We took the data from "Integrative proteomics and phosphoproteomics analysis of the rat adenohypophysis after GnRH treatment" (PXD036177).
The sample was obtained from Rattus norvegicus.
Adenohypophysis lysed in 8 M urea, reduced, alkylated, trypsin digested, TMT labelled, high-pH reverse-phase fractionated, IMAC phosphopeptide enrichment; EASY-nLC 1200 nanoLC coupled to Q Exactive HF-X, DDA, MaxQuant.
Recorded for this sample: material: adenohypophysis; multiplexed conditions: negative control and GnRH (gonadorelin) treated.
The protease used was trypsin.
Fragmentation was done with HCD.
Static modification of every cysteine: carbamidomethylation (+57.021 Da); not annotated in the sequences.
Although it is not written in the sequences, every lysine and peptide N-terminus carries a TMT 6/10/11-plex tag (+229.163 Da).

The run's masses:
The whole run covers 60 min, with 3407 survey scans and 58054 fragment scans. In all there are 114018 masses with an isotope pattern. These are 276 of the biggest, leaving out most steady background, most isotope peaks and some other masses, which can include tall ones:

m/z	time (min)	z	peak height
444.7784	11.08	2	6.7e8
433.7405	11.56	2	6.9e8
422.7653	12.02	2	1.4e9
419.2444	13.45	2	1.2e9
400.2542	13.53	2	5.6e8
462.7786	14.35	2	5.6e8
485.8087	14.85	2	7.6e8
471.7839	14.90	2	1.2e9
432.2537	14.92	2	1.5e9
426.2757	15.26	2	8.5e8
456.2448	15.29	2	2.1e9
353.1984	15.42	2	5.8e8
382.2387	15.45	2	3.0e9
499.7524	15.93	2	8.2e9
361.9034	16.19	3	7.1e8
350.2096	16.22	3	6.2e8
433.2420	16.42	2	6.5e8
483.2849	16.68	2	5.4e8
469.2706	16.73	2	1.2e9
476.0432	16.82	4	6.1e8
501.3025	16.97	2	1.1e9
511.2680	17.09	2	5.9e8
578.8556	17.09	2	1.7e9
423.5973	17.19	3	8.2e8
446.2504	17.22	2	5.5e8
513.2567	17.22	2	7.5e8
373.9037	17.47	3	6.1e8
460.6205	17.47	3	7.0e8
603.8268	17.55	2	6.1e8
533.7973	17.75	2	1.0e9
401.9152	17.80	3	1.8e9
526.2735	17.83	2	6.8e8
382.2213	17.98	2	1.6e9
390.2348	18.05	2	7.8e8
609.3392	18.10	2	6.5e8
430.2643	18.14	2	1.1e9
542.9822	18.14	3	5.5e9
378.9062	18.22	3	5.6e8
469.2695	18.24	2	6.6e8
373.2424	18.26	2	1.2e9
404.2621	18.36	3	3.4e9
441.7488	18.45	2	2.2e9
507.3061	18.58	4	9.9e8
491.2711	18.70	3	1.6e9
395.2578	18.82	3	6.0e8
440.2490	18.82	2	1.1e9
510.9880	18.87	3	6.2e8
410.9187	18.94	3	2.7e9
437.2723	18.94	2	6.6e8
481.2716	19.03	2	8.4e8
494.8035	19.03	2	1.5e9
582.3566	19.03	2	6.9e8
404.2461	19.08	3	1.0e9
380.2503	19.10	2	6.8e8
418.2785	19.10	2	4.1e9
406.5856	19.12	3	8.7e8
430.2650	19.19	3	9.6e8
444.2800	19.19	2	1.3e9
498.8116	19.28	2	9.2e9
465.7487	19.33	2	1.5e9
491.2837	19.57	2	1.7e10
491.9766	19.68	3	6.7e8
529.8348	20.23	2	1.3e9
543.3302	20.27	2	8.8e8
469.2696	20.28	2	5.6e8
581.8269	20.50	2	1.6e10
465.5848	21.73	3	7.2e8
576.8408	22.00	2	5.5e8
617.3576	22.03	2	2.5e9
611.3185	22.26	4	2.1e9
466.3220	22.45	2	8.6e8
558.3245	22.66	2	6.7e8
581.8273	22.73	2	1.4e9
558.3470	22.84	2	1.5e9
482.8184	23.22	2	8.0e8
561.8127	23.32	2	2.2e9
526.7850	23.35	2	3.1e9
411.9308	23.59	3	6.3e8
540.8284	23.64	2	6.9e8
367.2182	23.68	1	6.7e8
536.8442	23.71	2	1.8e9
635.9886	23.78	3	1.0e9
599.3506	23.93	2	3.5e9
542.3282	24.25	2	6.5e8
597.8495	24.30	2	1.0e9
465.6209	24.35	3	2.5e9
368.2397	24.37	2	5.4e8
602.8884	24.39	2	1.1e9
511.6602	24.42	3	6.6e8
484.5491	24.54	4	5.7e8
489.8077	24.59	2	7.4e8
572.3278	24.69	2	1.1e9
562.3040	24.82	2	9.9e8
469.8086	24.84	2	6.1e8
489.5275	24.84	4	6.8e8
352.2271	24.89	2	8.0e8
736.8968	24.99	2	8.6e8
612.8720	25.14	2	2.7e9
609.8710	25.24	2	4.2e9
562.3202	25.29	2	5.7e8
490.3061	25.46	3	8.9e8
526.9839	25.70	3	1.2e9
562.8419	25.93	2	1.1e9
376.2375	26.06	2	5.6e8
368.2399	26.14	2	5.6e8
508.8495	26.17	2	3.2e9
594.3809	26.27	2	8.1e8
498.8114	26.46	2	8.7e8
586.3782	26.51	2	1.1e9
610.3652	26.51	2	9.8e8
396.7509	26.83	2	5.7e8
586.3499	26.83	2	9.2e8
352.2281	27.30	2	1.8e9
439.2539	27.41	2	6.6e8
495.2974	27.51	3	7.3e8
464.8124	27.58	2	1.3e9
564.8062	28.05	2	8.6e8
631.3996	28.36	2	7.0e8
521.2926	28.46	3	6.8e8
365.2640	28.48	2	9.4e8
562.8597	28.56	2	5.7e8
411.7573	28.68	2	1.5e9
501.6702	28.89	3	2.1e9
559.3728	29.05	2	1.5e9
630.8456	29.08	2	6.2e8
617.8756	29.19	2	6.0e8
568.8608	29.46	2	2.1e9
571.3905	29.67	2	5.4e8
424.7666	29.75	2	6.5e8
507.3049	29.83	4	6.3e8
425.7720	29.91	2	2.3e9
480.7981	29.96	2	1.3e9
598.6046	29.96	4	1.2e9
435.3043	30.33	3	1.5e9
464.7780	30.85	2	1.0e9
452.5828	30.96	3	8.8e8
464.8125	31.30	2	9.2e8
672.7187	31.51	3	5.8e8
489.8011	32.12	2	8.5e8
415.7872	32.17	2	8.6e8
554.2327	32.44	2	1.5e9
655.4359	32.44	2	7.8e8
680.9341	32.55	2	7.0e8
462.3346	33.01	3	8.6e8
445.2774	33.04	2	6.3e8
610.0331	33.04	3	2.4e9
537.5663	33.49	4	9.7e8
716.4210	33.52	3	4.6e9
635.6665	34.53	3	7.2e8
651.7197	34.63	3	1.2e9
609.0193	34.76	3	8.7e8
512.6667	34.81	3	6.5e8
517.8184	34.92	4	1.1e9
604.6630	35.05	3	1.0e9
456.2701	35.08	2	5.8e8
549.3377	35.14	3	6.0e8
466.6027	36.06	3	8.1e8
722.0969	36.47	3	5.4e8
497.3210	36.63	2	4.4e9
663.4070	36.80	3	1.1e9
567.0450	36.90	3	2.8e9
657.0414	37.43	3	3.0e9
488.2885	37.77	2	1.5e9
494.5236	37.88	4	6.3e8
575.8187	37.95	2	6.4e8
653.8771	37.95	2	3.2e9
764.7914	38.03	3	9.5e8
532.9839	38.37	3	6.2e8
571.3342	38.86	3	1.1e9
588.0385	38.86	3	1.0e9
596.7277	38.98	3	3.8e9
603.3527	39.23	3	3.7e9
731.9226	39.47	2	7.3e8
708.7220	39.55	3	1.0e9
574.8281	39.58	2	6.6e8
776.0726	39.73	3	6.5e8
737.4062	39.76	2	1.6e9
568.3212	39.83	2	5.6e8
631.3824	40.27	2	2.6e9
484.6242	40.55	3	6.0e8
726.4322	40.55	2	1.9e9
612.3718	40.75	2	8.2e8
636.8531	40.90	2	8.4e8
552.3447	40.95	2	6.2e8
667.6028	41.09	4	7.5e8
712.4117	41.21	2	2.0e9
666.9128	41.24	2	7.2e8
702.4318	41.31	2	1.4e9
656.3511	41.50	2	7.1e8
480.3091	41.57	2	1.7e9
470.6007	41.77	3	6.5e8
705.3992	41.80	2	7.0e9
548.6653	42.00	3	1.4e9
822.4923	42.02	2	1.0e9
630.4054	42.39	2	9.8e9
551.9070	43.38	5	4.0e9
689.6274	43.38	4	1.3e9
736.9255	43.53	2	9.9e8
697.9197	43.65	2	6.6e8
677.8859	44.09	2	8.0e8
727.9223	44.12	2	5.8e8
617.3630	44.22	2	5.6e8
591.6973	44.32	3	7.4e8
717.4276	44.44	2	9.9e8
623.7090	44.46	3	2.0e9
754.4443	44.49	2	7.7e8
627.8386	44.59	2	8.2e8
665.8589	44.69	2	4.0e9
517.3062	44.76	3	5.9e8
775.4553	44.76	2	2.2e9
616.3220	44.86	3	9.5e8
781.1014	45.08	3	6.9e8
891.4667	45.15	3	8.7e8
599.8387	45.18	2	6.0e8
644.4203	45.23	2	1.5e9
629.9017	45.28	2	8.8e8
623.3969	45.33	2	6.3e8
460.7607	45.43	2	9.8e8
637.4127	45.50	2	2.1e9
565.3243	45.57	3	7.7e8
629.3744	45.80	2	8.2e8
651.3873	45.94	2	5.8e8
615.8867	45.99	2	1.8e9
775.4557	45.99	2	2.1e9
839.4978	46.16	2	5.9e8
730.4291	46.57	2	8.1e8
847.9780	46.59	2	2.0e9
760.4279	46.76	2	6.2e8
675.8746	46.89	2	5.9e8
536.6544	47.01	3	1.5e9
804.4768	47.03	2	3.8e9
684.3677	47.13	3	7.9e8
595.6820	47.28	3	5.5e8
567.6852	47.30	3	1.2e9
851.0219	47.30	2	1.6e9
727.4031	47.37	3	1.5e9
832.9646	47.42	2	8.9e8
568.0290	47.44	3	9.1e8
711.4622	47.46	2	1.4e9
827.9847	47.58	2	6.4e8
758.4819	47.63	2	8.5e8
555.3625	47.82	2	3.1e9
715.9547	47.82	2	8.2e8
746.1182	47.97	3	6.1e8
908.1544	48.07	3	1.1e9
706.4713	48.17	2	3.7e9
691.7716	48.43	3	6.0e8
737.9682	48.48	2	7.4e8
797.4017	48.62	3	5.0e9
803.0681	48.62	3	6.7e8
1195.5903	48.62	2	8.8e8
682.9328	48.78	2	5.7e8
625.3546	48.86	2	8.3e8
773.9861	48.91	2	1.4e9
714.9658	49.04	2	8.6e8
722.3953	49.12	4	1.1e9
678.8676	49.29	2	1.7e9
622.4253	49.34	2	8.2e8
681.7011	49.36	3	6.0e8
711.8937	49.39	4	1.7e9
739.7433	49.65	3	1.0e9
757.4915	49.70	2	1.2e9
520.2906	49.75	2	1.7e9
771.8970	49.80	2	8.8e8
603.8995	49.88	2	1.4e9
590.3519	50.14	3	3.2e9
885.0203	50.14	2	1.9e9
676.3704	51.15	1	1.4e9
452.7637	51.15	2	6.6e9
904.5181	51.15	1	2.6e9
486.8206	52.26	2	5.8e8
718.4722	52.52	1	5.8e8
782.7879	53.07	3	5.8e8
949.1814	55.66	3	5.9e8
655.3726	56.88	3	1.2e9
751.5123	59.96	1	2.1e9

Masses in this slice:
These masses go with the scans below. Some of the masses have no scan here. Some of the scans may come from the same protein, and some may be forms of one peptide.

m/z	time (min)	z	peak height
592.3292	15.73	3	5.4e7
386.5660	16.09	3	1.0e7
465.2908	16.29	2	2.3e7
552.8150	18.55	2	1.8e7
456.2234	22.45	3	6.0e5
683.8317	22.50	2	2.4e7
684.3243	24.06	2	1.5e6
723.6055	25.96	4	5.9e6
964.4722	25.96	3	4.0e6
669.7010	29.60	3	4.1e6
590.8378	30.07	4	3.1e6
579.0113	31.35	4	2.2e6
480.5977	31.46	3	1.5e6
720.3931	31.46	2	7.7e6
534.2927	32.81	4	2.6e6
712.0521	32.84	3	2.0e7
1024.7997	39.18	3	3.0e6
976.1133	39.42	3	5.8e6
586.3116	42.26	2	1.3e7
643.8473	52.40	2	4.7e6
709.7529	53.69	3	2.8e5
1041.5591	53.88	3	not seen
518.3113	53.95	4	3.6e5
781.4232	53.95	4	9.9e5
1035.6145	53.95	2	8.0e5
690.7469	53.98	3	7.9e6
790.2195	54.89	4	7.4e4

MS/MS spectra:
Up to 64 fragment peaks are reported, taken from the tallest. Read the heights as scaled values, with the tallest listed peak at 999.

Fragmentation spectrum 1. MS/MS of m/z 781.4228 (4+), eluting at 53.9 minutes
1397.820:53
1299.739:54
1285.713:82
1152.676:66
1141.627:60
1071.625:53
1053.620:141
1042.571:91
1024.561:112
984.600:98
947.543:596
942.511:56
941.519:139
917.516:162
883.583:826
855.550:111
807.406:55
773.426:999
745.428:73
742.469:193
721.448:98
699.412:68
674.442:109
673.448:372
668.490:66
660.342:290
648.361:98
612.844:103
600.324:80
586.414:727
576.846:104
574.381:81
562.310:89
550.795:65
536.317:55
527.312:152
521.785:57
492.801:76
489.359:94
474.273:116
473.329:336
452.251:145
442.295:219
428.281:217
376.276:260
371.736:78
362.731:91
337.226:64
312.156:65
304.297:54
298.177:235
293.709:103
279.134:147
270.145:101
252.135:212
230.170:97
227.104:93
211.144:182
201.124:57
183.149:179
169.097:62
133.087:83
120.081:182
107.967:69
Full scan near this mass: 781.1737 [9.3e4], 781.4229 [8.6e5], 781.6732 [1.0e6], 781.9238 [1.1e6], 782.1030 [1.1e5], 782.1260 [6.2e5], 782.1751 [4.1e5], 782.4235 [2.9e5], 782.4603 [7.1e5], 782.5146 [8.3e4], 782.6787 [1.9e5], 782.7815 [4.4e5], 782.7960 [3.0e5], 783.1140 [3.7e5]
Putative peptide: SDVEIPATVTAFSFEDDSVPLSPLK
Estimated confidence: 90%
Peak identities: Imm-F = 120.081 | internal PA = 169.097 | internal IP-CO = 183.149 | internal TV = 201.124 | internal IP = 211.144 | whole tag = 230.170 | internal PAT-H2O = 252.135 | internal PAT = 270.145 | y3²⁺ = 293.709 | internal PLS = 298.177 | y4²⁺ = 337.226 | y1 = 376.276 | y6²⁺ = 442.295 | y2 = 489.359 | y3 = 586.414 | b4 = 660.342 | y4 = 673.448 | a5 = 745.428 | b5 = 773.426 | y6 = 883.583 | b7 = 941.519 | b8-H2O = 1024.561 | b8 = 1042.571 | b9 = 1141.627 | y10 = 1299.739

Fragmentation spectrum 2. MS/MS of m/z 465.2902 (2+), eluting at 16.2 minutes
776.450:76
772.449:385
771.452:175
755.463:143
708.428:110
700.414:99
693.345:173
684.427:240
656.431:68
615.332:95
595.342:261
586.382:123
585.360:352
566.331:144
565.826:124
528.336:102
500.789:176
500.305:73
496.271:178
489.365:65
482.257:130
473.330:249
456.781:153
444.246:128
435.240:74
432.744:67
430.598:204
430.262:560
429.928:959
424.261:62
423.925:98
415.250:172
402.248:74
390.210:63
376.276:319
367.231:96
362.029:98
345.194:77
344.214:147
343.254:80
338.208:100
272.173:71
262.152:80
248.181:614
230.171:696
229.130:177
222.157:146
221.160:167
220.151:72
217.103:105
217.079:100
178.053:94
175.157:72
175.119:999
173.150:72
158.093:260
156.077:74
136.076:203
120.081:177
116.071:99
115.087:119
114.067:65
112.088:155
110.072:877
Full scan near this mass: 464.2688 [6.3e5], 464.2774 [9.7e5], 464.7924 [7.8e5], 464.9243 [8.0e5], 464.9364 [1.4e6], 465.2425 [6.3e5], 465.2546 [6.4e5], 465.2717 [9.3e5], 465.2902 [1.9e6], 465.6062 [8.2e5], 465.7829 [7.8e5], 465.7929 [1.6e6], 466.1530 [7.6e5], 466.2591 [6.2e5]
Putative peptide: NAIGVAR
Estimated confidence: 98%
Peak identities: Imm-R-NH3 = 112.088 | y1-NH3 = 158.093 | y1 = 175.119 | y2-NH3 = 229.130 | whole tag = 230.171 | b1 = 344.214 | y4 = 402.248 | b2 = 415.250 | prec-NH3²⁺ = 456.781 | b3 = 528.336 | b4 = 585.360 | a5 = 656.431 | b5 = 684.427 | b6 = 755.463

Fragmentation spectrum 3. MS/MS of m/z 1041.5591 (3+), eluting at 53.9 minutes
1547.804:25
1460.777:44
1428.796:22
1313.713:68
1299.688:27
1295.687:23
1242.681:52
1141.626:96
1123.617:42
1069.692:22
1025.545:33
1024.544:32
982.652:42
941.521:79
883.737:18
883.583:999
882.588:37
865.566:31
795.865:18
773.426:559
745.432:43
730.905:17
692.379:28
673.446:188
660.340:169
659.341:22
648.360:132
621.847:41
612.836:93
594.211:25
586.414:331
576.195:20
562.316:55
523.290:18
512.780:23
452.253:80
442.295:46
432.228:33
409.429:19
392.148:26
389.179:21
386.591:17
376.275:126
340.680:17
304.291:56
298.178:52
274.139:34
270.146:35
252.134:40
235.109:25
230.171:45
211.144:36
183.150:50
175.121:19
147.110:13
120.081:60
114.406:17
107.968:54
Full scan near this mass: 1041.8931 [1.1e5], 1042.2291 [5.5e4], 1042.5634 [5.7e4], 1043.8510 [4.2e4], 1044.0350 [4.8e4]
Same neutral mass as scan 1, at another charge and at about the same time. Recurring here: scan 1's b5, b7, b9, y1, y3, y4, y6 and y6²⁺.
Putative peptide: SDVEIPATVTAFSFEDDSVPLSPLK
Estimated confidence: 99%
Peak identities: Imm-F = 120.081 | internal IP-CO = 183.150 | internal IP = 211.144 | whole tag = 230.171 | internal FS = 235.109 | internal PAT-H2O = 252.134 | internal PAT = 270.146 | internal PLS = 298.178 | y1 = 376.275 | internal FED = 392.148 | b2 = 432.228 | y6²⁺ = 442.295 | y3 = 586.414 | b4 = 660.340 | y4 = 673.446 | a5 = 745.432 | b5 = 773.426 | y6-H2O = 865.566 | y6 = 883.583 | b7 = 941.521 | y7 = 982.652 | b8-H2O = 1024.544 | b8-H2O isotope = 1025.545 | y8 = 1069.692 | b9-H2O = 1123.617 | b9 = 1141.626 | b10 = 1242.681 | b11-H2O = 1295.687 | b11 = 1313.713 | y11 = 1428.796 | b12 = 1460.777 | b13 = 1547.804

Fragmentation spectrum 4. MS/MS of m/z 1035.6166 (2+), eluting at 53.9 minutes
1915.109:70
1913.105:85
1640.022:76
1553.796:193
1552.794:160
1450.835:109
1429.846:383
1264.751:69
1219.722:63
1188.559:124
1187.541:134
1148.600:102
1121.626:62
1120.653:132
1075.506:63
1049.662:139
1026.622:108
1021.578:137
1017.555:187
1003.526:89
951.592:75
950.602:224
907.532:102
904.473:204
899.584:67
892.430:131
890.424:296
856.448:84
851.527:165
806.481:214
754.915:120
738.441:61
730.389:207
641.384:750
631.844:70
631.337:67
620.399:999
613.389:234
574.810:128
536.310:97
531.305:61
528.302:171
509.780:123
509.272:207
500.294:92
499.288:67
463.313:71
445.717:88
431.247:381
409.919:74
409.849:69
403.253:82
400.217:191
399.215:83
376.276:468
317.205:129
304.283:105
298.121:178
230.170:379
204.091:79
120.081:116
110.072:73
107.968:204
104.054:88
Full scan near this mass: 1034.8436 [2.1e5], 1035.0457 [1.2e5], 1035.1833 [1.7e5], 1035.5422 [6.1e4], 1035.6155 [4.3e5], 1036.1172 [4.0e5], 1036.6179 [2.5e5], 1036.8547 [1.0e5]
Putative peptide: SNPLPLVVNTWPFK
Estimated confidence: 99%
Peak identities: Imm-F = 120.081 | whole tag = 230.170 | b1 = 317.205 | y1 = 376.276 | a2 = 403.253 | b2 = 431.247 | b3 = 528.302 | a4 = 613.389 | y3 = 620.399 | b4 = 641.384 | b5 = 738.441 | y4 = 806.481 | b6 = 851.527 | y5 = 907.532 | b7 = 950.602 | y6 = 1021.578 | prec-H2O²⁺ = 1026.622 | b8 = 1049.662 | y7 = 1120.653 | y8 = 1219.722 | b10 = 1264.751 | y10 = 1429.846 | b11 = 1450.835

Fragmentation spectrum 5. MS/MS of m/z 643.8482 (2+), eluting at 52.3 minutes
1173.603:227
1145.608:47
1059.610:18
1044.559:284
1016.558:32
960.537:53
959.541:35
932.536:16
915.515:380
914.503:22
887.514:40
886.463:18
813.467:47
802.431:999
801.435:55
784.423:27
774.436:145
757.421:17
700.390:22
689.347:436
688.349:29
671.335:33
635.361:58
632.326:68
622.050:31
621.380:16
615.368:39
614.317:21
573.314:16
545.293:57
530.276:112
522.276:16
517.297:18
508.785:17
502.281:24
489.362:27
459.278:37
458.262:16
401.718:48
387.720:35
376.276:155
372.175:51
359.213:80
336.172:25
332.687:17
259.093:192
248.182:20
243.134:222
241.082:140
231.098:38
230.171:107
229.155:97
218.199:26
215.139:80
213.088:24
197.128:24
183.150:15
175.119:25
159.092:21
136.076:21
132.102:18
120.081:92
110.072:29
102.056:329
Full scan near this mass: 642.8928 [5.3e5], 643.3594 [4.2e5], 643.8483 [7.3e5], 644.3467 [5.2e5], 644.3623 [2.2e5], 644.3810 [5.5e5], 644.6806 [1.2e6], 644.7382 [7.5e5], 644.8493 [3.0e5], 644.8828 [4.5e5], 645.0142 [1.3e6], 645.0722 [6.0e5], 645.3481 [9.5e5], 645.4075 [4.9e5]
Putative peptide: no confident match

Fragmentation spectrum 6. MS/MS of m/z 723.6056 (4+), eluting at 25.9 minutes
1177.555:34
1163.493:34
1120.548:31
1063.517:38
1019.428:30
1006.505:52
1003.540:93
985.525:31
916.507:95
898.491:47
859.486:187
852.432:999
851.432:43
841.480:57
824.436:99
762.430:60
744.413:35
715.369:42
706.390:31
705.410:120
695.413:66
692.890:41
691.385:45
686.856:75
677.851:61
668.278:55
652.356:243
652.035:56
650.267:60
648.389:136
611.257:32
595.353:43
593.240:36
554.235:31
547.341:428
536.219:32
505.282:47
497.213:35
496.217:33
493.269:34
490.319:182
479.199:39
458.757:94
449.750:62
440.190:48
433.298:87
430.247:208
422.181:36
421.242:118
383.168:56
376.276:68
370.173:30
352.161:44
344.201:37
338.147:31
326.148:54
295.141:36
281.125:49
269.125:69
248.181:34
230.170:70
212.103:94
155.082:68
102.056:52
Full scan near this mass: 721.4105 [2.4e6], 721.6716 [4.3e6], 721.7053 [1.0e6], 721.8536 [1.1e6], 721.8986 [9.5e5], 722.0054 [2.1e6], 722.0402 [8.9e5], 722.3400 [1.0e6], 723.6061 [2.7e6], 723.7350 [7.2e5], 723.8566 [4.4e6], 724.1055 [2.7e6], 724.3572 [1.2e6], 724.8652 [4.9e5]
Putative peptide: TSSFAEPGGGGGGGGGGPGGSASGPGGTGGGK
Estimated confidence: 99%
Peak identities: Imm-E = 102.056 | internal PG = 155.082 | internal PGG = 212.103 | whole tag = 230.170 | internal PGGG = 269.125 | internal PGGGG = 326.148 | y6-H2O²⁺ = 344.201 | internal PGGSA = 370.173 | y1 = 376.276 | internal PGGGGG = 383.168 | y8-H2O²⁺ = 421.242 | y8²⁺ = 430.247 | y2 = 433.298 | y9-H2O²⁺ = 449.750 | y9²⁺ = 458.757 | y3 = 490.319 | y10-H2O²⁺ = 493.269 | b3 = 505.282 | y4 = 547.341 | y5 = 648.389 | b4 = 652.356 | y15-H2O²⁺ = 677.851 | y15²⁺ = 686.856 | y6 = 705.410 | y16²⁺ = 715.369 | y7 = 762.430 | a6 = 824.436 | y8-H2O = 841.480 | b6 = 852.432 | y8 = 859.486 | y9-H2O = 898.491 | y9 = 916.507 | y10-H2O = 985.525 | y10 = 1003.540 | b8 = 1006.505 | b10 = 1120.548

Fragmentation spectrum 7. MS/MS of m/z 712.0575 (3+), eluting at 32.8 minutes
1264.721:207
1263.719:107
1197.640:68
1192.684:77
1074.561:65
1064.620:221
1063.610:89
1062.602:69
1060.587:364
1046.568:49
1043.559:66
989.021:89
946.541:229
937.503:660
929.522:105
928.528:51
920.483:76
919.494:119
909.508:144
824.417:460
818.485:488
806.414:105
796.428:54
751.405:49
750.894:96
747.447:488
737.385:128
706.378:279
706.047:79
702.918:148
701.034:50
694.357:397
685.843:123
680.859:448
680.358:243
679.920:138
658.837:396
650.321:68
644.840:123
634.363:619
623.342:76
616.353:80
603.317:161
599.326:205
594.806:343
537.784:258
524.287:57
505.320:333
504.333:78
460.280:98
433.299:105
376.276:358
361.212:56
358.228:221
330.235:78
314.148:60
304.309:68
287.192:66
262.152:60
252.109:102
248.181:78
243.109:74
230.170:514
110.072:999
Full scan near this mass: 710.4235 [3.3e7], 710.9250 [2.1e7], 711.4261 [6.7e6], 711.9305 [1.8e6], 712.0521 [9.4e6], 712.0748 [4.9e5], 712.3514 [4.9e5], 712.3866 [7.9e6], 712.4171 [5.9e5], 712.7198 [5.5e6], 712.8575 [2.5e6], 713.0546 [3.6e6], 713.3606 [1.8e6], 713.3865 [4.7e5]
Putative peptide: MVYNSLHNQAIEEK
Estimated confidence: 90%
Peak identities: Imm-H = 110.072 | whole tag = 230.170 | internal NQ = 243.109 | internal HN = 252.109 | internal NQA = 314.148 | b1 = 361.212 | y1 = 376.276 | b2 = 460.280 | y2 = 505.320 | b7²⁺ = 537.784 | b8²⁺ = 594.806 | y8²⁺ = 599.326 | y3-H2O = 616.353 | b3 = 623.342 | y3 = 634.363 | b9-NH3²⁺ = 650.321 | b9²⁺ = 658.837 | b10-NH3²⁺ = 685.843 | b10²⁺ = 694.357 | prec-H2O³⁺ = 706.047 | prec-NH3³⁺ = 706.378 | b4 = 737.385 | y4 = 747.447 | b11²⁺ = 750.894 | a5 = 796.428 | b5-H2O = 806.414 | y5 = 818.485 | b5 = 824.417 | a6 = 909.508 | b6-H2O = 919.494 | b6-NH3 = 920.483 | y6-H2O = 928.528 | y6-NH3 = 929.522 | b6 = 937.503 | y6 = 946.541 | y7-NH3 = 1043.559 | a7 = 1046.568 | y7 = 1060.587 | b7 = 1074.561 | y8 = 1197.640

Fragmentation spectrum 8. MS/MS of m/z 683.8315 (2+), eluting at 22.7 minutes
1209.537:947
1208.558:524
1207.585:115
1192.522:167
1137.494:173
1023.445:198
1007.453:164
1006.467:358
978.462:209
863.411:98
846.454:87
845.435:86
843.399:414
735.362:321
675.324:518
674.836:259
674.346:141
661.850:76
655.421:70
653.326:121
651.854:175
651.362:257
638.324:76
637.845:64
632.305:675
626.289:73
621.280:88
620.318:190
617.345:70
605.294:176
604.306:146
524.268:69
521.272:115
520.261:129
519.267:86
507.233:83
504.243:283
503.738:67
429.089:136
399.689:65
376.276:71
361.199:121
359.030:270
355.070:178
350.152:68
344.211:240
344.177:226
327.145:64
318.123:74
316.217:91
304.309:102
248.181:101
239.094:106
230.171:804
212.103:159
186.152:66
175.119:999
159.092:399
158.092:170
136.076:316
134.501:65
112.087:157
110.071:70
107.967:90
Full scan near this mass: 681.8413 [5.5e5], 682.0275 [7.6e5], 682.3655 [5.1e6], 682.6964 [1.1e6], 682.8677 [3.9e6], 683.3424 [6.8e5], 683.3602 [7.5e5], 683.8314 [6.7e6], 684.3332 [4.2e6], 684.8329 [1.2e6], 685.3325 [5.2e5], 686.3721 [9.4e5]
Putative peptide: NCQPNYWR
Estimated confidence: 99%
Peak identities: Imm-R-NH3 = 112.087 | Imm-Y = 136.076 | y1-NH3 = 158.092 | Imm-W = 159.092 | y1 = 175.119 | internal PN = 212.103 | whole tag = 230.171 | a1 = 316.217 | y2-NH3 = 344.177 | b1 = 344.211 | internal YW = 350.152 | y2 = 361.199 | b2 = 504.243 | y3-NH3 = 507.233 | y3 = 524.268 | a3 = 604.306 | y4-NH3 = 621.280 | b3 = 632.305 | prec-H2O²⁺ = 674.836 | prec-NH3²⁺ = 675.324 | y5 = 735.362 | b5 = 843.399 | y6 = 863.411 | a6 = 978.462 | b6 = 1006.467 | y7 = 1023.445 | b7 = 1192.522

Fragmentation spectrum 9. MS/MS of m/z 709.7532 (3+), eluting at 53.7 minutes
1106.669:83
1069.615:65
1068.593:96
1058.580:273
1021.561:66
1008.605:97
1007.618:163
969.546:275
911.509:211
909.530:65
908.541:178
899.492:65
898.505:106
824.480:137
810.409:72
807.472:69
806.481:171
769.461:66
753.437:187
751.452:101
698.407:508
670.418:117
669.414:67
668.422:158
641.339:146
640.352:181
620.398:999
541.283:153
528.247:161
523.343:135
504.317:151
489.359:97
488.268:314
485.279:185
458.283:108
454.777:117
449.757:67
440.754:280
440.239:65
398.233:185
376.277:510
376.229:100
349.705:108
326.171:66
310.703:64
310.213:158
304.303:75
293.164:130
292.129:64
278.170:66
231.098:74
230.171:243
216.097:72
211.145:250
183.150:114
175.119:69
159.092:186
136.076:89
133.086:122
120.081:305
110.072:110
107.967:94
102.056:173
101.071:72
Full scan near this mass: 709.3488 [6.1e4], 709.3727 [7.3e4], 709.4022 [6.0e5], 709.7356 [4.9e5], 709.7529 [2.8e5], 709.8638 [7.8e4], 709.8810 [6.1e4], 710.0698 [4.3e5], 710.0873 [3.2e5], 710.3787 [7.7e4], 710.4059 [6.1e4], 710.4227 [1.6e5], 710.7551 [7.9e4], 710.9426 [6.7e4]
Against scan 4, this peptide measures about 57.02 Da heavier. The peaks in common include scan 4's y1, y3, y4 and y6. Moved by the same mass: that scan's b2 to 488.268 (b3 here), b4 to 698.407 (b5 here), b6 to 908.541 (b7 here), b7 to 1007.618 (b8 here), b8 to 1106.669 (b9 here).
Putative peptide: GSNPLPLVVNTWPFK
Estimated confidence: 99%
Peak identities: Imm-F = 120.081 | Imm-W = 159.092 | whole tag = 230.171 | internal PLV = 310.213 | y3²⁺ = 310.703 | y1 = 376.277 | b3 = 488.268 | y2 = 523.343 | y3 = 620.398 | b5 = 698.407 | y4 = 806.481 | b7 = 908.541 | b8 = 1007.618 | y6 = 1021.561 | b9 = 1106.669
Another precursor seems to contribute: DLPITEAVFSALVTGHAR (3+, m/z 709.40): y1 = 175.119 | y4 = 440.239 | b2 = 458.283 | y5 = 541.283 | y6 = 640.352 | b4 = 668.422 | y7 = 753.437 | y8 = 824.480 | b6 = 898.505 | y9 = 911.509 | b7 = 969.546 | y10 = 1058.580

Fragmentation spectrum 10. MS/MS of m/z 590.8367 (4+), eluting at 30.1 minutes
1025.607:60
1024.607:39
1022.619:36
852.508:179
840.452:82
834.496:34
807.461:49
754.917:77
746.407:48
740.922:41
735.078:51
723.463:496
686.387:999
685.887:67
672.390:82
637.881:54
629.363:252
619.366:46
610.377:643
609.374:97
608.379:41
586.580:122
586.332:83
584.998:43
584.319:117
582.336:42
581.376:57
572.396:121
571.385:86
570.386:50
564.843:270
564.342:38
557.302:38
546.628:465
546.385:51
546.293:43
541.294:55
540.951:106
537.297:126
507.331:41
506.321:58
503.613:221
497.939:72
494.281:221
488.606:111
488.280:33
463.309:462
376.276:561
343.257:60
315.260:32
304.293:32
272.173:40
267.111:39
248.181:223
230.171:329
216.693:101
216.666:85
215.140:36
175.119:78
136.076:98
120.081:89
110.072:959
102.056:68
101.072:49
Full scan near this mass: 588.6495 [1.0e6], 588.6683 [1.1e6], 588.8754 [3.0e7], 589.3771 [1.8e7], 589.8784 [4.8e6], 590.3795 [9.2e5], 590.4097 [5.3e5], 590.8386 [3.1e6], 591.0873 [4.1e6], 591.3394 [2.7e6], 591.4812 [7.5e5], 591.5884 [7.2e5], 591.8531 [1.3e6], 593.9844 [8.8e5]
Putative peptide: KQQGLDENHELFSK
Estimated confidence: 99%
Peak identities: Imm-Q = 101.072 | Imm-E = 102.056 | Imm-H = 110.072 | Imm-F = 120.081 | whole tag = 230.171 | internal HE = 267.111 | y1 = 376.276 | y2 = 463.309 | b9³⁺ = 503.613 | b5²⁺ = 507.331 | b10³⁺ = 546.628 | b6²⁺ = 564.843 | b11³⁺ = 584.319 | prec-H2O⁴⁺ = 586.332 | prec-NH3⁴⁺ = 586.580 | y3 = 610.377 | b7²⁺ = 629.363 | b8²⁺ = 686.387 | y4 = 723.463 | b9-NH3²⁺ = 746.407 | b9²⁺ = 754.917 | y5-H2O = 834.496 | y5 = 852.508

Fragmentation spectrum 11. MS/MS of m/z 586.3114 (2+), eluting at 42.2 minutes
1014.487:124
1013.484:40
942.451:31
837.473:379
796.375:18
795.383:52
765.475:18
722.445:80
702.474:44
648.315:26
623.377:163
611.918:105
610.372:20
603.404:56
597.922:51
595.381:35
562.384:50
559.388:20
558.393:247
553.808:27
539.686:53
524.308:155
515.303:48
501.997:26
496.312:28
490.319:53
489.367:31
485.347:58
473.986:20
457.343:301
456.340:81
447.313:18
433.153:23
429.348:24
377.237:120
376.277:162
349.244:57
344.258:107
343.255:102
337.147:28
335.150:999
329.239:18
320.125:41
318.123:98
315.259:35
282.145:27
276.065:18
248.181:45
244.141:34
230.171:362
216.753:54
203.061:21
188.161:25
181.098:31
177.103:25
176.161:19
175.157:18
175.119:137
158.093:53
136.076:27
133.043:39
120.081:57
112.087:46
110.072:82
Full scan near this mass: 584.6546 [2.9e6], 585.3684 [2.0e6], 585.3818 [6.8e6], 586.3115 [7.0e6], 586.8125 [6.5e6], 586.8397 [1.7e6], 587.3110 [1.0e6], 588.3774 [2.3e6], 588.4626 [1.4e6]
Putative peptide: not identified

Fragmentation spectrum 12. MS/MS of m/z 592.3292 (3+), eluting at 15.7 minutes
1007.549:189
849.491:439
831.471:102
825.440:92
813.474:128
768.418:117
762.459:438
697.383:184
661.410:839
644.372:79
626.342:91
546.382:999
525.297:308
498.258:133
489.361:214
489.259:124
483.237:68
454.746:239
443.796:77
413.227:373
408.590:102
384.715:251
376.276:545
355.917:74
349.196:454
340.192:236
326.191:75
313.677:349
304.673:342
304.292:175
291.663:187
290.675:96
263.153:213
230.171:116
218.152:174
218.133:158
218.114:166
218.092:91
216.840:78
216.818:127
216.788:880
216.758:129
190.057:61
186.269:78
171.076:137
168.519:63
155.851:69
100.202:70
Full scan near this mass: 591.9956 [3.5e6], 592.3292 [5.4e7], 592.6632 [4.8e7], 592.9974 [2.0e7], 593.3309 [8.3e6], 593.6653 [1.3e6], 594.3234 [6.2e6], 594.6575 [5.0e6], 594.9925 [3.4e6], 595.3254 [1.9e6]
Putative peptide: TGHTAAGTSTN[+0.9840]GLK
Estimated confidence: 99%
Peak identities: whole tag = 230.171 | b3²⁺ = 263.153 | b4-H2O²⁺ = 304.673 | b4²⁺ = 313.677 | b5-H2O²⁺ = 340.192 | b5²⁺ = 349.196 | y1 = 376.276 | b6²⁺ = 384.715 | b7²⁺ = 413.227 | b8-H2O²⁺ = 454.746 | y2 = 489.361 | b9-H2O²⁺ = 498.258 | b3 = 525.297 | y3 = 546.382 | b4 = 626.342 | y4 = 661.410 | b5 = 697.383 | y5 = 762.459 | b6 = 768.418 | b7 = 825.440 | y6-H2O = 831.471 | y6 = 849.491 | y8 = 1007.549

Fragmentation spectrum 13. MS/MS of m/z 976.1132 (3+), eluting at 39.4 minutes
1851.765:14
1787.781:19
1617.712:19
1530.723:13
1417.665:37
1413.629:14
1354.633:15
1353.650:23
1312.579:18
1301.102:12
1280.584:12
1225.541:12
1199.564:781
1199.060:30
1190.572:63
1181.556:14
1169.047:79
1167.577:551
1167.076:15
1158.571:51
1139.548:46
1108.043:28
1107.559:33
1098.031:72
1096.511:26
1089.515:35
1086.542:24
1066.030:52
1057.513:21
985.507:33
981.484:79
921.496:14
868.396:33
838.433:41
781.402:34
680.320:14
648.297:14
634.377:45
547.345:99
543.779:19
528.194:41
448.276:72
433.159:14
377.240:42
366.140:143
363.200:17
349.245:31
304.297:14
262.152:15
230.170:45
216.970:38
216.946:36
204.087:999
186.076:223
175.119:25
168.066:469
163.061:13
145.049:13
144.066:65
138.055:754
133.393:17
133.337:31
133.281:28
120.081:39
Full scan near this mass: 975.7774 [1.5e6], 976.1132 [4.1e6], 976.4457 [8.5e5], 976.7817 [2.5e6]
Putative peptide: FAVSM[+15.9949]GFTSEDLSTN[+730.2644]TSR with an M+1 precursor
Estimated confidence: 90%
Peak identities: Imm-F = 120.081 | HexNAc fragment = 138.055 | HexNAc fragment = 144.066 | HexNAc-2H2O = 168.066 | y1 = 175.119 | HexNAc-H2O = 186.076 | HexNAc = 204.087 | whole tag = 230.170 | y2 = 262.152 | a1 = 349.245 | y3 = 363.200 | HexHexNAc = 366.140 | b1 = 377.240 | internal TSED = 433.159 | b2 = 448.276 | Hex2HexNAc = 528.194 | b3 = 547.345 | b4 = 634.377 | y6-NH3 = 648.297 | b6 = 838.433 | b7 = 985.507 | b8 = 1086.542 | Y0²⁺ = 1098.031 | Y1²⁺ = 1199.564 | Y2²⁺ = 1301.102 | b11-CH4SO = 1353.650 | b11 = 1417.665 | b12 = 1530.723

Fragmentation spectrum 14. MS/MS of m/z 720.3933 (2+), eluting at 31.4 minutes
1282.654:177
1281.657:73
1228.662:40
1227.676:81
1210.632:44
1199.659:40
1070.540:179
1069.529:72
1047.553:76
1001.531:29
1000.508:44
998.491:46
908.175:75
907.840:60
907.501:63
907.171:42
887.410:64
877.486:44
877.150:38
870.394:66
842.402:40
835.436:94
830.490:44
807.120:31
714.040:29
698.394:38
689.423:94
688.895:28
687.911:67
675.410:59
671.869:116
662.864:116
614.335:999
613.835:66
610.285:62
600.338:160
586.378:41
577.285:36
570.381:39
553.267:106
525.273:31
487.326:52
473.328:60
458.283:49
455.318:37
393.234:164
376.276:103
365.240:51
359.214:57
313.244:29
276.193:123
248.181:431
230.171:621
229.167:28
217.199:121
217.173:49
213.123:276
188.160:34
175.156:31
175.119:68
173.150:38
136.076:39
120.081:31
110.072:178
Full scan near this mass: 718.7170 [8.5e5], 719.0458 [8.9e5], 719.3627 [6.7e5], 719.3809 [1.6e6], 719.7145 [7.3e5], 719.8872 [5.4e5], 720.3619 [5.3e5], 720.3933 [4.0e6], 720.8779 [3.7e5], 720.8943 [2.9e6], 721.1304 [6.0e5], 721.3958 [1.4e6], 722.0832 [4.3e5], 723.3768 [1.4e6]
Putative peptide: YCGPYKPP
Estimated confidence: 95%
Peak identities: Imm-Y = 136.076 | y2 = 213.123 | whole tag = 230.171 | a1 = 365.240 | b1 = 393.234 | a2 = 525.273 | b2 = 553.267 | y3 = 570.381 | b3 = 610.285 | b6²⁺ = 614.335 | b7²⁺ = 662.864 | y5 = 830.490 | b5 = 870.394 | y7 = 1047.553 | a6 = 1199.659 | b6-NH3 = 1210.632 | b6 = 1227.676

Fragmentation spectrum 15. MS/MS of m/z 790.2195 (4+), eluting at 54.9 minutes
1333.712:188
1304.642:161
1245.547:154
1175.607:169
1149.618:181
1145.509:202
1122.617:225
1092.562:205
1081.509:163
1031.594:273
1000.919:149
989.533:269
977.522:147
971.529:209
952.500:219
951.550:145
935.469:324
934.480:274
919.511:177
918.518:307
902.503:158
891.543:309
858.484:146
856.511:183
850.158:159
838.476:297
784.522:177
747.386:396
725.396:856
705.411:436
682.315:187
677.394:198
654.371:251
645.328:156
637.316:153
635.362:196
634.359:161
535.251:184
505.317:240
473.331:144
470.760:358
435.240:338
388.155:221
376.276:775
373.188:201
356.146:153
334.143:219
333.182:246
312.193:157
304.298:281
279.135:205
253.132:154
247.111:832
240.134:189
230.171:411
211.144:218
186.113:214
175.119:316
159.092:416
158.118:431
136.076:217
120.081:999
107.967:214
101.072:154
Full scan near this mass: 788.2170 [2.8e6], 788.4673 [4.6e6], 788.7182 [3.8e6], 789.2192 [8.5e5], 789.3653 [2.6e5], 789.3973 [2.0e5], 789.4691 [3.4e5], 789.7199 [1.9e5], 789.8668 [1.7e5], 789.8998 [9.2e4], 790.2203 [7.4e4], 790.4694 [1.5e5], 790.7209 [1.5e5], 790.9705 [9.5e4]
Putative peptide: none found

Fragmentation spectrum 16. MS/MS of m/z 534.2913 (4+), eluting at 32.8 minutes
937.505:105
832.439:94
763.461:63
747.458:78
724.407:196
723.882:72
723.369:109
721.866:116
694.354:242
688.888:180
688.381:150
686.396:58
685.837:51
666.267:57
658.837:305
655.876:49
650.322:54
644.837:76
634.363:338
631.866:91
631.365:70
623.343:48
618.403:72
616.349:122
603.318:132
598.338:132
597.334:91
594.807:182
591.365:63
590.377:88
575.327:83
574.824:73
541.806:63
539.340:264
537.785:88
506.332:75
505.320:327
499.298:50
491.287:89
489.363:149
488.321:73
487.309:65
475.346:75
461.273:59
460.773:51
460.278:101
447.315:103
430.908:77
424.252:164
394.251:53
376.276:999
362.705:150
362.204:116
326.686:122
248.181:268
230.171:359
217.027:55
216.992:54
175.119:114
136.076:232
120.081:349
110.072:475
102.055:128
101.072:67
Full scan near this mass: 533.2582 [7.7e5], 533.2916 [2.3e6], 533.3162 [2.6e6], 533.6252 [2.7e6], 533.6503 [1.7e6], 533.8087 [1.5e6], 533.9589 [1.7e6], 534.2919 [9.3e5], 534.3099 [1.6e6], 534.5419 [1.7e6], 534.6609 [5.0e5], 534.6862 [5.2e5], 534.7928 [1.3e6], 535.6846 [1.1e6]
The same neutral mass as scan 7, in a different charge state and at about the same time. Shared peaks include that scan's b6, b7²⁺, b8²⁺, b9²⁺, b10²⁺, y1, y2 and y3.
Putative peptide: MVYNSLHNQAIEEK
Estimated confidence: 99%
Peak identities: Imm-Q = 101.072 | Imm-E = 102.055 | Imm-H = 110.072 | Imm-Y = 136.076 | whole tag = 230.171 | y1 = 376.276 | b2 = 460.278 | y2-H2O = 487.309 | y2 = 505.320 | b7²⁺ = 537.785 | b8²⁺ = 594.807 | y3-H2O = 616.349 | b3 = 623.343 | y3 = 634.363 | b9-NH3²⁺ = 650.322 | b9²⁺ = 658.837 | b10-NH3²⁺ = 685.837 | b10²⁺ = 694.354 | b6 = 937.505

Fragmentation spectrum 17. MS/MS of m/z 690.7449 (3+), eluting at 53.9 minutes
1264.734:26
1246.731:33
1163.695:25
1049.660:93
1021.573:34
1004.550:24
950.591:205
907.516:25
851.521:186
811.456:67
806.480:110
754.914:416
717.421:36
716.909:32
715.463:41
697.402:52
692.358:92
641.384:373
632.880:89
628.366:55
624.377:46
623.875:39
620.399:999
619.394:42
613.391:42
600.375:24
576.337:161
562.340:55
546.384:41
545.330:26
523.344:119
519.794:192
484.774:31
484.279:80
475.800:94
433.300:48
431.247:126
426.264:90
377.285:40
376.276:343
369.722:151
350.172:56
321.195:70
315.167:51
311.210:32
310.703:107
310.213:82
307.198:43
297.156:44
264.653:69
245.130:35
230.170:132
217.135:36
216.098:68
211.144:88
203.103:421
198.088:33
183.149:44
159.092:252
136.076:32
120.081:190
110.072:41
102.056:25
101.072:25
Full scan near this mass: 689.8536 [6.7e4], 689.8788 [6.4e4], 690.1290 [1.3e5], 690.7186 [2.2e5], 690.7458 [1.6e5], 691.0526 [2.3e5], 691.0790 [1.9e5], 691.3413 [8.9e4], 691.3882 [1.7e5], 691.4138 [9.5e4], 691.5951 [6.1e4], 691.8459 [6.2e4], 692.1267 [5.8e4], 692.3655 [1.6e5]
The same neutral mass as scan 4, in a different charge state and at about the same time. The peaks in common include that scan's b4, b6, b7, b8, y1, y3, y4 and y6.
Putative peptide: SNPLPLVVNTWPFK
Estimated confidence: 99%
Peak identities: Imm-F = 120.081 | Imm-W = 159.092 | internal PL-CO = 183.149 | internal NT-H2O = 198.088 | internal PL = 211.144 | internal NT = 216.098 | internal PF-CO = 217.135 | whole tag = 230.170 | internal PF = 245.130 | internal VNT-H2O = 297.156 | internal PLV = 310.213 | y3²⁺ = 310.703 | internal VNT = 315.167 | y1 = 376.276 | b2 = 431.247 | y2 = 523.344 | a4 = 613.391 | y3 = 620.399 | internal PLVVNT = 624.377 | b4 = 641.384 | y4 = 806.480 | b6 = 851.521 | b7 = 950.591 | y6-NH3 = 1004.550 | y6 = 1021.573 | b8 = 1049.660 | b9 = 1163.695 | b10-H2O = 1246.731

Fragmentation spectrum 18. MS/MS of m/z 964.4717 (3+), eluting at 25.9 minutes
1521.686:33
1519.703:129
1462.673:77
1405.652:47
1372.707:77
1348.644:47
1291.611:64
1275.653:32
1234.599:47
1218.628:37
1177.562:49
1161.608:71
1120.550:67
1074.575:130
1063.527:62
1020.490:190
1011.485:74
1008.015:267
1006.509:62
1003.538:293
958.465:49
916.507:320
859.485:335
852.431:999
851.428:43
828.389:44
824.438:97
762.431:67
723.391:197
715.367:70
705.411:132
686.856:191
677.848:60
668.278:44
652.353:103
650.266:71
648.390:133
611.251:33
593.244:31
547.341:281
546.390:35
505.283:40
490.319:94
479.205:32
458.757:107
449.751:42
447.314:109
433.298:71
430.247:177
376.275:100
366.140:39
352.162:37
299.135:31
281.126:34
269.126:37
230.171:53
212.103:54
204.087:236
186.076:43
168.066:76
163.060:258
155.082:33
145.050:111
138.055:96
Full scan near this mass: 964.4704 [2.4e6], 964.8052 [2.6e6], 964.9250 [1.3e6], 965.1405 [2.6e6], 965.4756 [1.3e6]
Same neutral mass as scan 6, at another charge and at about the same time. Shared peaks include scan 6's y7, y8, y8²⁺, y9, y9²⁺, y10, y15²⁺ and y16²⁺.
Putative peptide: TSSFAEPGGGGGGGGGGPGGSASGPGGTGGGK
Estimated confidence: 99%
Peak identities: internal PG = 155.082 | internal PGG = 212.103 | whole tag = 230.171 | internal PGGG = 269.126 | internal PGGS = 299.135 | y1 = 376.275 | y8²⁺ = 430.247 | y2 = 433.298 | y9-H2O²⁺ = 449.751 | y9²⁺ = 458.757 | y3 = 490.319 | b3 = 505.283 | y4 = 547.341 | y5 = 648.390 | b4 = 652.353 | y15-H2O²⁺ = 677.848 | y15²⁺ = 686.856 | y6 = 705.411 | y16²⁺ = 715.367 | b5 = 723.391 | y7 = 762.431 | a6 = 824.438 | b6 = 852.431 | y8 = 859.485 | y9 = 916.507 | prec-H2O³⁺ = 958.465 | y10 = 1003.538 | b8 = 1006.509 | y26-H2O²⁺ = 1011.485 | y26²⁺ = 1020.490 | b9 = 1063.527 | y11 = 1074.575 | b10 = 1120.550 | y12 = 1161.608 | b11 = 1177.562 | y13 = 1218.628 | b12 = 1234.599 | y14 = 1275.653 | b13 = 1291.611 | b14 = 1348.644 | y15 = 1372.707 | b15 = 1405.652 | b16 = 1462.673 | b17 = 1519.703

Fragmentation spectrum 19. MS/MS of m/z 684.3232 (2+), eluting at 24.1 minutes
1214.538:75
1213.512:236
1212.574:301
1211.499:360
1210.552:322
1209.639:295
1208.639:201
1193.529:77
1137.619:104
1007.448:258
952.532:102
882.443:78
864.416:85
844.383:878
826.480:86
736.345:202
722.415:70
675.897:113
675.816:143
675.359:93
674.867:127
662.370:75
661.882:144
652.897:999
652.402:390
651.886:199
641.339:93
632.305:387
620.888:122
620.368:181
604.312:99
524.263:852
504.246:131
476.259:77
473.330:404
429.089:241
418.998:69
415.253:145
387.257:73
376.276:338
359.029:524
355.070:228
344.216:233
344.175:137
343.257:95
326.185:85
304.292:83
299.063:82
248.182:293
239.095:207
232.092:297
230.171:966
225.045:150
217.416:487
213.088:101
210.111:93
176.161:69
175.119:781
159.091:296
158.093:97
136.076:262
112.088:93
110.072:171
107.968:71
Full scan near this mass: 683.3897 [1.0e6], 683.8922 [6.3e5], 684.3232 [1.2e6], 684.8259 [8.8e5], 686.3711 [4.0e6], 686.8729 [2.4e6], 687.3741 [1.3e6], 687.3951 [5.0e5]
Against scan 8, the neutral mass is about 0.98 Da heavier. The peaks in common include that scan's b1, b2, b3, y1 and y3. Shifted by that mass: that scan's b5 to 844.383, b6 to 1007.448, b7 to 1193.529, y5 to 736.345.
Putative peptide: NCQPN[+0.9840]YWR
Estimated confidence: 99%
Peak identities: Imm-R-NH3 = 112.088 | Imm-Y = 136.076 | y1-NH3 = 158.093 | Imm-W = 159.091 | y1 = 175.119 | whole tag = 230.171 | y2-NH3 = 344.175 | b1 = 344.216 | b2 = 504.246 | y3 = 524.263 | a3 = 604.312 | b3 = 632.305 | prec-NH3²⁺ = 675.816 | y5 = 736.345 | b5 = 844.383 | b6 = 1007.448 | b7 = 1193.529

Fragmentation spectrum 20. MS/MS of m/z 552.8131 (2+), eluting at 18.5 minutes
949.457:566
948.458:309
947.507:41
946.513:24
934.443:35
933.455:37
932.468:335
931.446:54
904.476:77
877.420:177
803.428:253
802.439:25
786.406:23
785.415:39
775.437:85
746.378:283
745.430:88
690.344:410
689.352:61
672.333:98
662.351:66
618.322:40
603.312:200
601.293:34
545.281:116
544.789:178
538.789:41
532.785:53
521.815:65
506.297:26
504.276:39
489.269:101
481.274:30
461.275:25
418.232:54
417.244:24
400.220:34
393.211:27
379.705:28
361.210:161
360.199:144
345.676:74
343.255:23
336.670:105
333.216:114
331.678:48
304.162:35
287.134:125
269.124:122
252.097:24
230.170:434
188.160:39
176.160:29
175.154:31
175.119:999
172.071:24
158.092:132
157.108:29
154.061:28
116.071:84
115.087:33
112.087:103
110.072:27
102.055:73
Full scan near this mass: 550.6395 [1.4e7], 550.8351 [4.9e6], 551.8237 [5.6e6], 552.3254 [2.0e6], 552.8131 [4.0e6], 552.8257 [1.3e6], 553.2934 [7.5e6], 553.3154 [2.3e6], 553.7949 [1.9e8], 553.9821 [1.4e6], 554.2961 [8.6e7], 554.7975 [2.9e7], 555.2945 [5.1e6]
Putative peptide: LSTVDGQR
Estimated confidence: 35%
Peak identities: Imm-R-NH3 = 112.087 | y1-H2O = 157.108 | y1-NH3 = 158.092 | y1 = 175.119 | whole tag = 230.170 | b1 = 343.255 | y3 = 360.199 | b5 = 745.430
Another precursor seems to contribute: MGANSLER (2+, m/z 553.79): y2 = 304.162 | y3 = 417.244 | b2 = 418.232 | b3 = 489.269 | y4 = 504.276 | b4 = 603.312 | y5 = 618.322 | b5 = 690.344 | y7 = 746.378 | b6 = 803.428 | b7 = 932.468

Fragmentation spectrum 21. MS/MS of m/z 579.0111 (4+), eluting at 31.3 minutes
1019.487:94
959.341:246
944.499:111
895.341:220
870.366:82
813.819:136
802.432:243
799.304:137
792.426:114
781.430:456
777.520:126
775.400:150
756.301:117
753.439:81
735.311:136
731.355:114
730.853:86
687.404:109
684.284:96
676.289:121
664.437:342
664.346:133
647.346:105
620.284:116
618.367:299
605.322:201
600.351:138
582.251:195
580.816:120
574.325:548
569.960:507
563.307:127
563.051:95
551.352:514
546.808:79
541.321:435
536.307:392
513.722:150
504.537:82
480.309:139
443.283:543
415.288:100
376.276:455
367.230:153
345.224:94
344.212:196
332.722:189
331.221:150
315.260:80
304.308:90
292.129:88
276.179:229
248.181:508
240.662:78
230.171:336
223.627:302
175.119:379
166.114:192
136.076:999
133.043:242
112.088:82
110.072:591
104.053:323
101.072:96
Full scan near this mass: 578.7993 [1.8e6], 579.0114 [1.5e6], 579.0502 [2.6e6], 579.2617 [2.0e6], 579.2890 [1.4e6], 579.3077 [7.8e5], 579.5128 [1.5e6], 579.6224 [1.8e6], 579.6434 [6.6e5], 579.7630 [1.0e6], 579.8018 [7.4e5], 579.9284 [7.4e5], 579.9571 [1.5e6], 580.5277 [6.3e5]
Putative peptide: NVMLDCGMHMGYNDDRR
Estimated confidence: 99%
Peak identities: Imm-M = 104.053 | Imm-H = 110.072 | Imm-R-NH3 = 112.088 | Imm-C(cam) = 133.043 | Imm-Y = 136.076 | y2²⁺ = 166.114 | y1 = 175.119 | y3²⁺ = 223.627 | whole tag = 230.171 | y2 = 331.221 | b1 = 344.212 | a2 = 415.288 | b2 = 443.283 | y12³⁺ = 504.537 | y8²⁺ = 513.722 | b3 = 574.325 | y9²⁺ = 582.251 | y11²⁺ = 676.289 | b4 = 687.404 | y12²⁺ = 756.301 | b5 = 802.432 | y13²⁺ = 813.819 | y14²⁺ = 870.366 | b7 = 1019.487

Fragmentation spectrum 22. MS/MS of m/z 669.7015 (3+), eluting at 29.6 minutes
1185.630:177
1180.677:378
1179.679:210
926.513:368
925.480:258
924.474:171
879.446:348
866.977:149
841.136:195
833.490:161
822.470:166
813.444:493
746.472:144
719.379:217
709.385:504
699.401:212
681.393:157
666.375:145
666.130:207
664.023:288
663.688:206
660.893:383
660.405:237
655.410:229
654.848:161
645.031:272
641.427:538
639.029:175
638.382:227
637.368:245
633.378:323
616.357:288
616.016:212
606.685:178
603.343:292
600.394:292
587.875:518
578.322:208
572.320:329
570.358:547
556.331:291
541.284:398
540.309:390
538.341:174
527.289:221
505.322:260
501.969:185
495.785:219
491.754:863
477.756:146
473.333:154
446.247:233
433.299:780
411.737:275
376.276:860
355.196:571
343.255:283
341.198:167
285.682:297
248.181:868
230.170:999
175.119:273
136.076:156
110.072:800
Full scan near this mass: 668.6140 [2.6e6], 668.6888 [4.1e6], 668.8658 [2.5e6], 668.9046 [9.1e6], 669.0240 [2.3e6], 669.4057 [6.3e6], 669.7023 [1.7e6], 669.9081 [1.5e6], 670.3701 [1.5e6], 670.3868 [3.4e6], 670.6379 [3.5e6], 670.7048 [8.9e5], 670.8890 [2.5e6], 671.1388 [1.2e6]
Putative peptide: DLNHICVINEHGK
Estimated confidence: 98%
Peak identities: Imm-H = 110.072 | whole tag = 230.170 | y3²⁺ = 285.682 | y4-H2O²⁺ = 341.198 | b4²⁺ = 355.196 | y1 = 376.276 | b5²⁺ = 411.737 | y2 = 433.299 | b6²⁺ = 491.754 | b7²⁺ = 541.284 | y3 = 570.358 | b3 = 572.320 | b9²⁺ = 654.848 | prec-NH3³⁺ = 664.023 | y4-H2O = 681.393 | y4 = 699.401 | b4 = 709.385 | b10²⁺ = 719.379 | y5 = 813.444 | b5 = 822.470 | y8 = 1185.630

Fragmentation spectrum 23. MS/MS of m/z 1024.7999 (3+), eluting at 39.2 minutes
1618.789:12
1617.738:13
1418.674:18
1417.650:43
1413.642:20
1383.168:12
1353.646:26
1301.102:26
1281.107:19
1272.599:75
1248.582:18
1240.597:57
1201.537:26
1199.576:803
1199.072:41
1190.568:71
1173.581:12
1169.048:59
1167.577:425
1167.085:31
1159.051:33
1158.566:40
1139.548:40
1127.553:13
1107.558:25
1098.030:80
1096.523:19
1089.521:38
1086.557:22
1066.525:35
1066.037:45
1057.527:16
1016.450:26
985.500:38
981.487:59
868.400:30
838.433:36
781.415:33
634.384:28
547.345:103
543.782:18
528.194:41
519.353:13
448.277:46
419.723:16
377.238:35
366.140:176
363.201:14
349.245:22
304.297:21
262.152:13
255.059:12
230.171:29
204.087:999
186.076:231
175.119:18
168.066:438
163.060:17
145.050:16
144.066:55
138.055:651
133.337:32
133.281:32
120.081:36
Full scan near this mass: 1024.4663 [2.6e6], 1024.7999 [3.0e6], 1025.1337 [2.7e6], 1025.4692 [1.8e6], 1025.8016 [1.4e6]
Putative peptide: FAVSM[+15.9949]GFTSEDLSTN[+876.3223]TSR with an M+1 precursor
Estimated confidence: 90%
Peak identities: Imm-F = 120.081 | HexNAc fragment = 138.055 | HexNAc fragment = 144.066 | HexNAc-2H2O = 168.066 | y1 = 175.119 | HexNAc-H2O = 186.076 | HexNAc = 204.087 | whole tag = 230.171 | y2 = 262.152 | a1 = 349.245 | y3 = 363.201 | HexHexNAc = 366.140 | b1 = 377.238 | b2 = 448.277 | a3 = 519.353 | Hex2HexNAc = 528.194 | b3 = 547.345 | b4 = 634.384 | b5 = 781.415 | b6 = 838.433 | b7 = 985.500 | b8 = 1086.557 | Y0²⁺ = 1098.030 | b9 = 1173.581 | Y1²⁺ = 1199.576 | Y1+Fuc²⁺ = 1272.599 | Y2²⁺ = 1301.102 | b11-CH4SO = 1353.646 | b11 = 1417.650

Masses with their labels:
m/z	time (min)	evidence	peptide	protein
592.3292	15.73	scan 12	TGHTAAGTSTN[+0.9840]GLK	Aga
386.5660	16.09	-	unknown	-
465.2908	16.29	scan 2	NAIGVAR	Aga
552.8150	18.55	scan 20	LSTVDGQR (only a guess)	Msh2, if the peptide is right
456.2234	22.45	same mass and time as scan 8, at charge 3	NCQPNYWR	Aga
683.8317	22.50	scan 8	NCQPNYWR	Aga
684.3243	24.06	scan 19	NCQPN[+0.9840]YWR	Aga
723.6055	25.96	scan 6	TSSFAEPGGGGGGGGGGPGGSASGPGGTGGGK	Gsk3a
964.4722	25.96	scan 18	TSSFAEPGGGGGGGGGGPGGSASGPGGTGGGK	Gsk3a
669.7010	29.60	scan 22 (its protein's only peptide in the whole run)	DLNHICVINEHGK	Prtfdc1 (rests on one peptide)
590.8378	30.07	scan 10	KQQGLDENHELFSK	a variant or close relative of Add3
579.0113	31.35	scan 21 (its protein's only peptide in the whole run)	NVMLDCGMHMGYNDDRR	Ints11 (rests on one peptide)
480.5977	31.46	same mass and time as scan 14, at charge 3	YCGPYKPP	Aga
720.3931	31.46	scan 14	YCGPYKPP	Aga
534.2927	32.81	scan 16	MVYNSLHNQAIEEK	Aga
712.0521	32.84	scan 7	MVYNSLHNQAIEEK	Aga
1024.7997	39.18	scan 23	FAVSM[+15.9949]GFTSEDLSTN[+876.3223]TSR with an M+1 precursor	Aga
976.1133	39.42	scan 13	FAVSM[+15.9949]GFTSEDLSTN[+730.2644]TSR with an M+1 precursor	Aga
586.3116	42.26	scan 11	unknown	-
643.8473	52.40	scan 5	unknown	-
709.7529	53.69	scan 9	GSNPLPLVVNTWPFK	Aga
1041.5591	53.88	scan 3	SDVEIPATVTAFSFEDDSVPLSPLK	Add3
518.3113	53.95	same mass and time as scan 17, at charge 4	SNPLPLVVNTWPFK	Aga
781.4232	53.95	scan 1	SDVEIPATVTAFSFEDDSVPLSPLK	Add3
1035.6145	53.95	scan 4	SNPLPLVVNTWPFK	Aga
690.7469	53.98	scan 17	SNPLPLVVNTWPFK	Aga
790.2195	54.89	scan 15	unknown	-

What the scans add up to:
- Scans 1, 3 and 10: 2 peptides of Gamma-adducin (Add3, Q62847) or of its close relatives.
- Scans 2, 4, 7, 8, 9, 12, 13, 14, 16, 17, 19 and 23: 8 peptides of N(4)-(Beta-N-acetylglucosaminyl)-L-asparaginase (Aga, P30919). These scans cover residues 23-37, 110-116, 135-152, 162-169, 178-185, 214-227 and 328-341 of its 345 residues.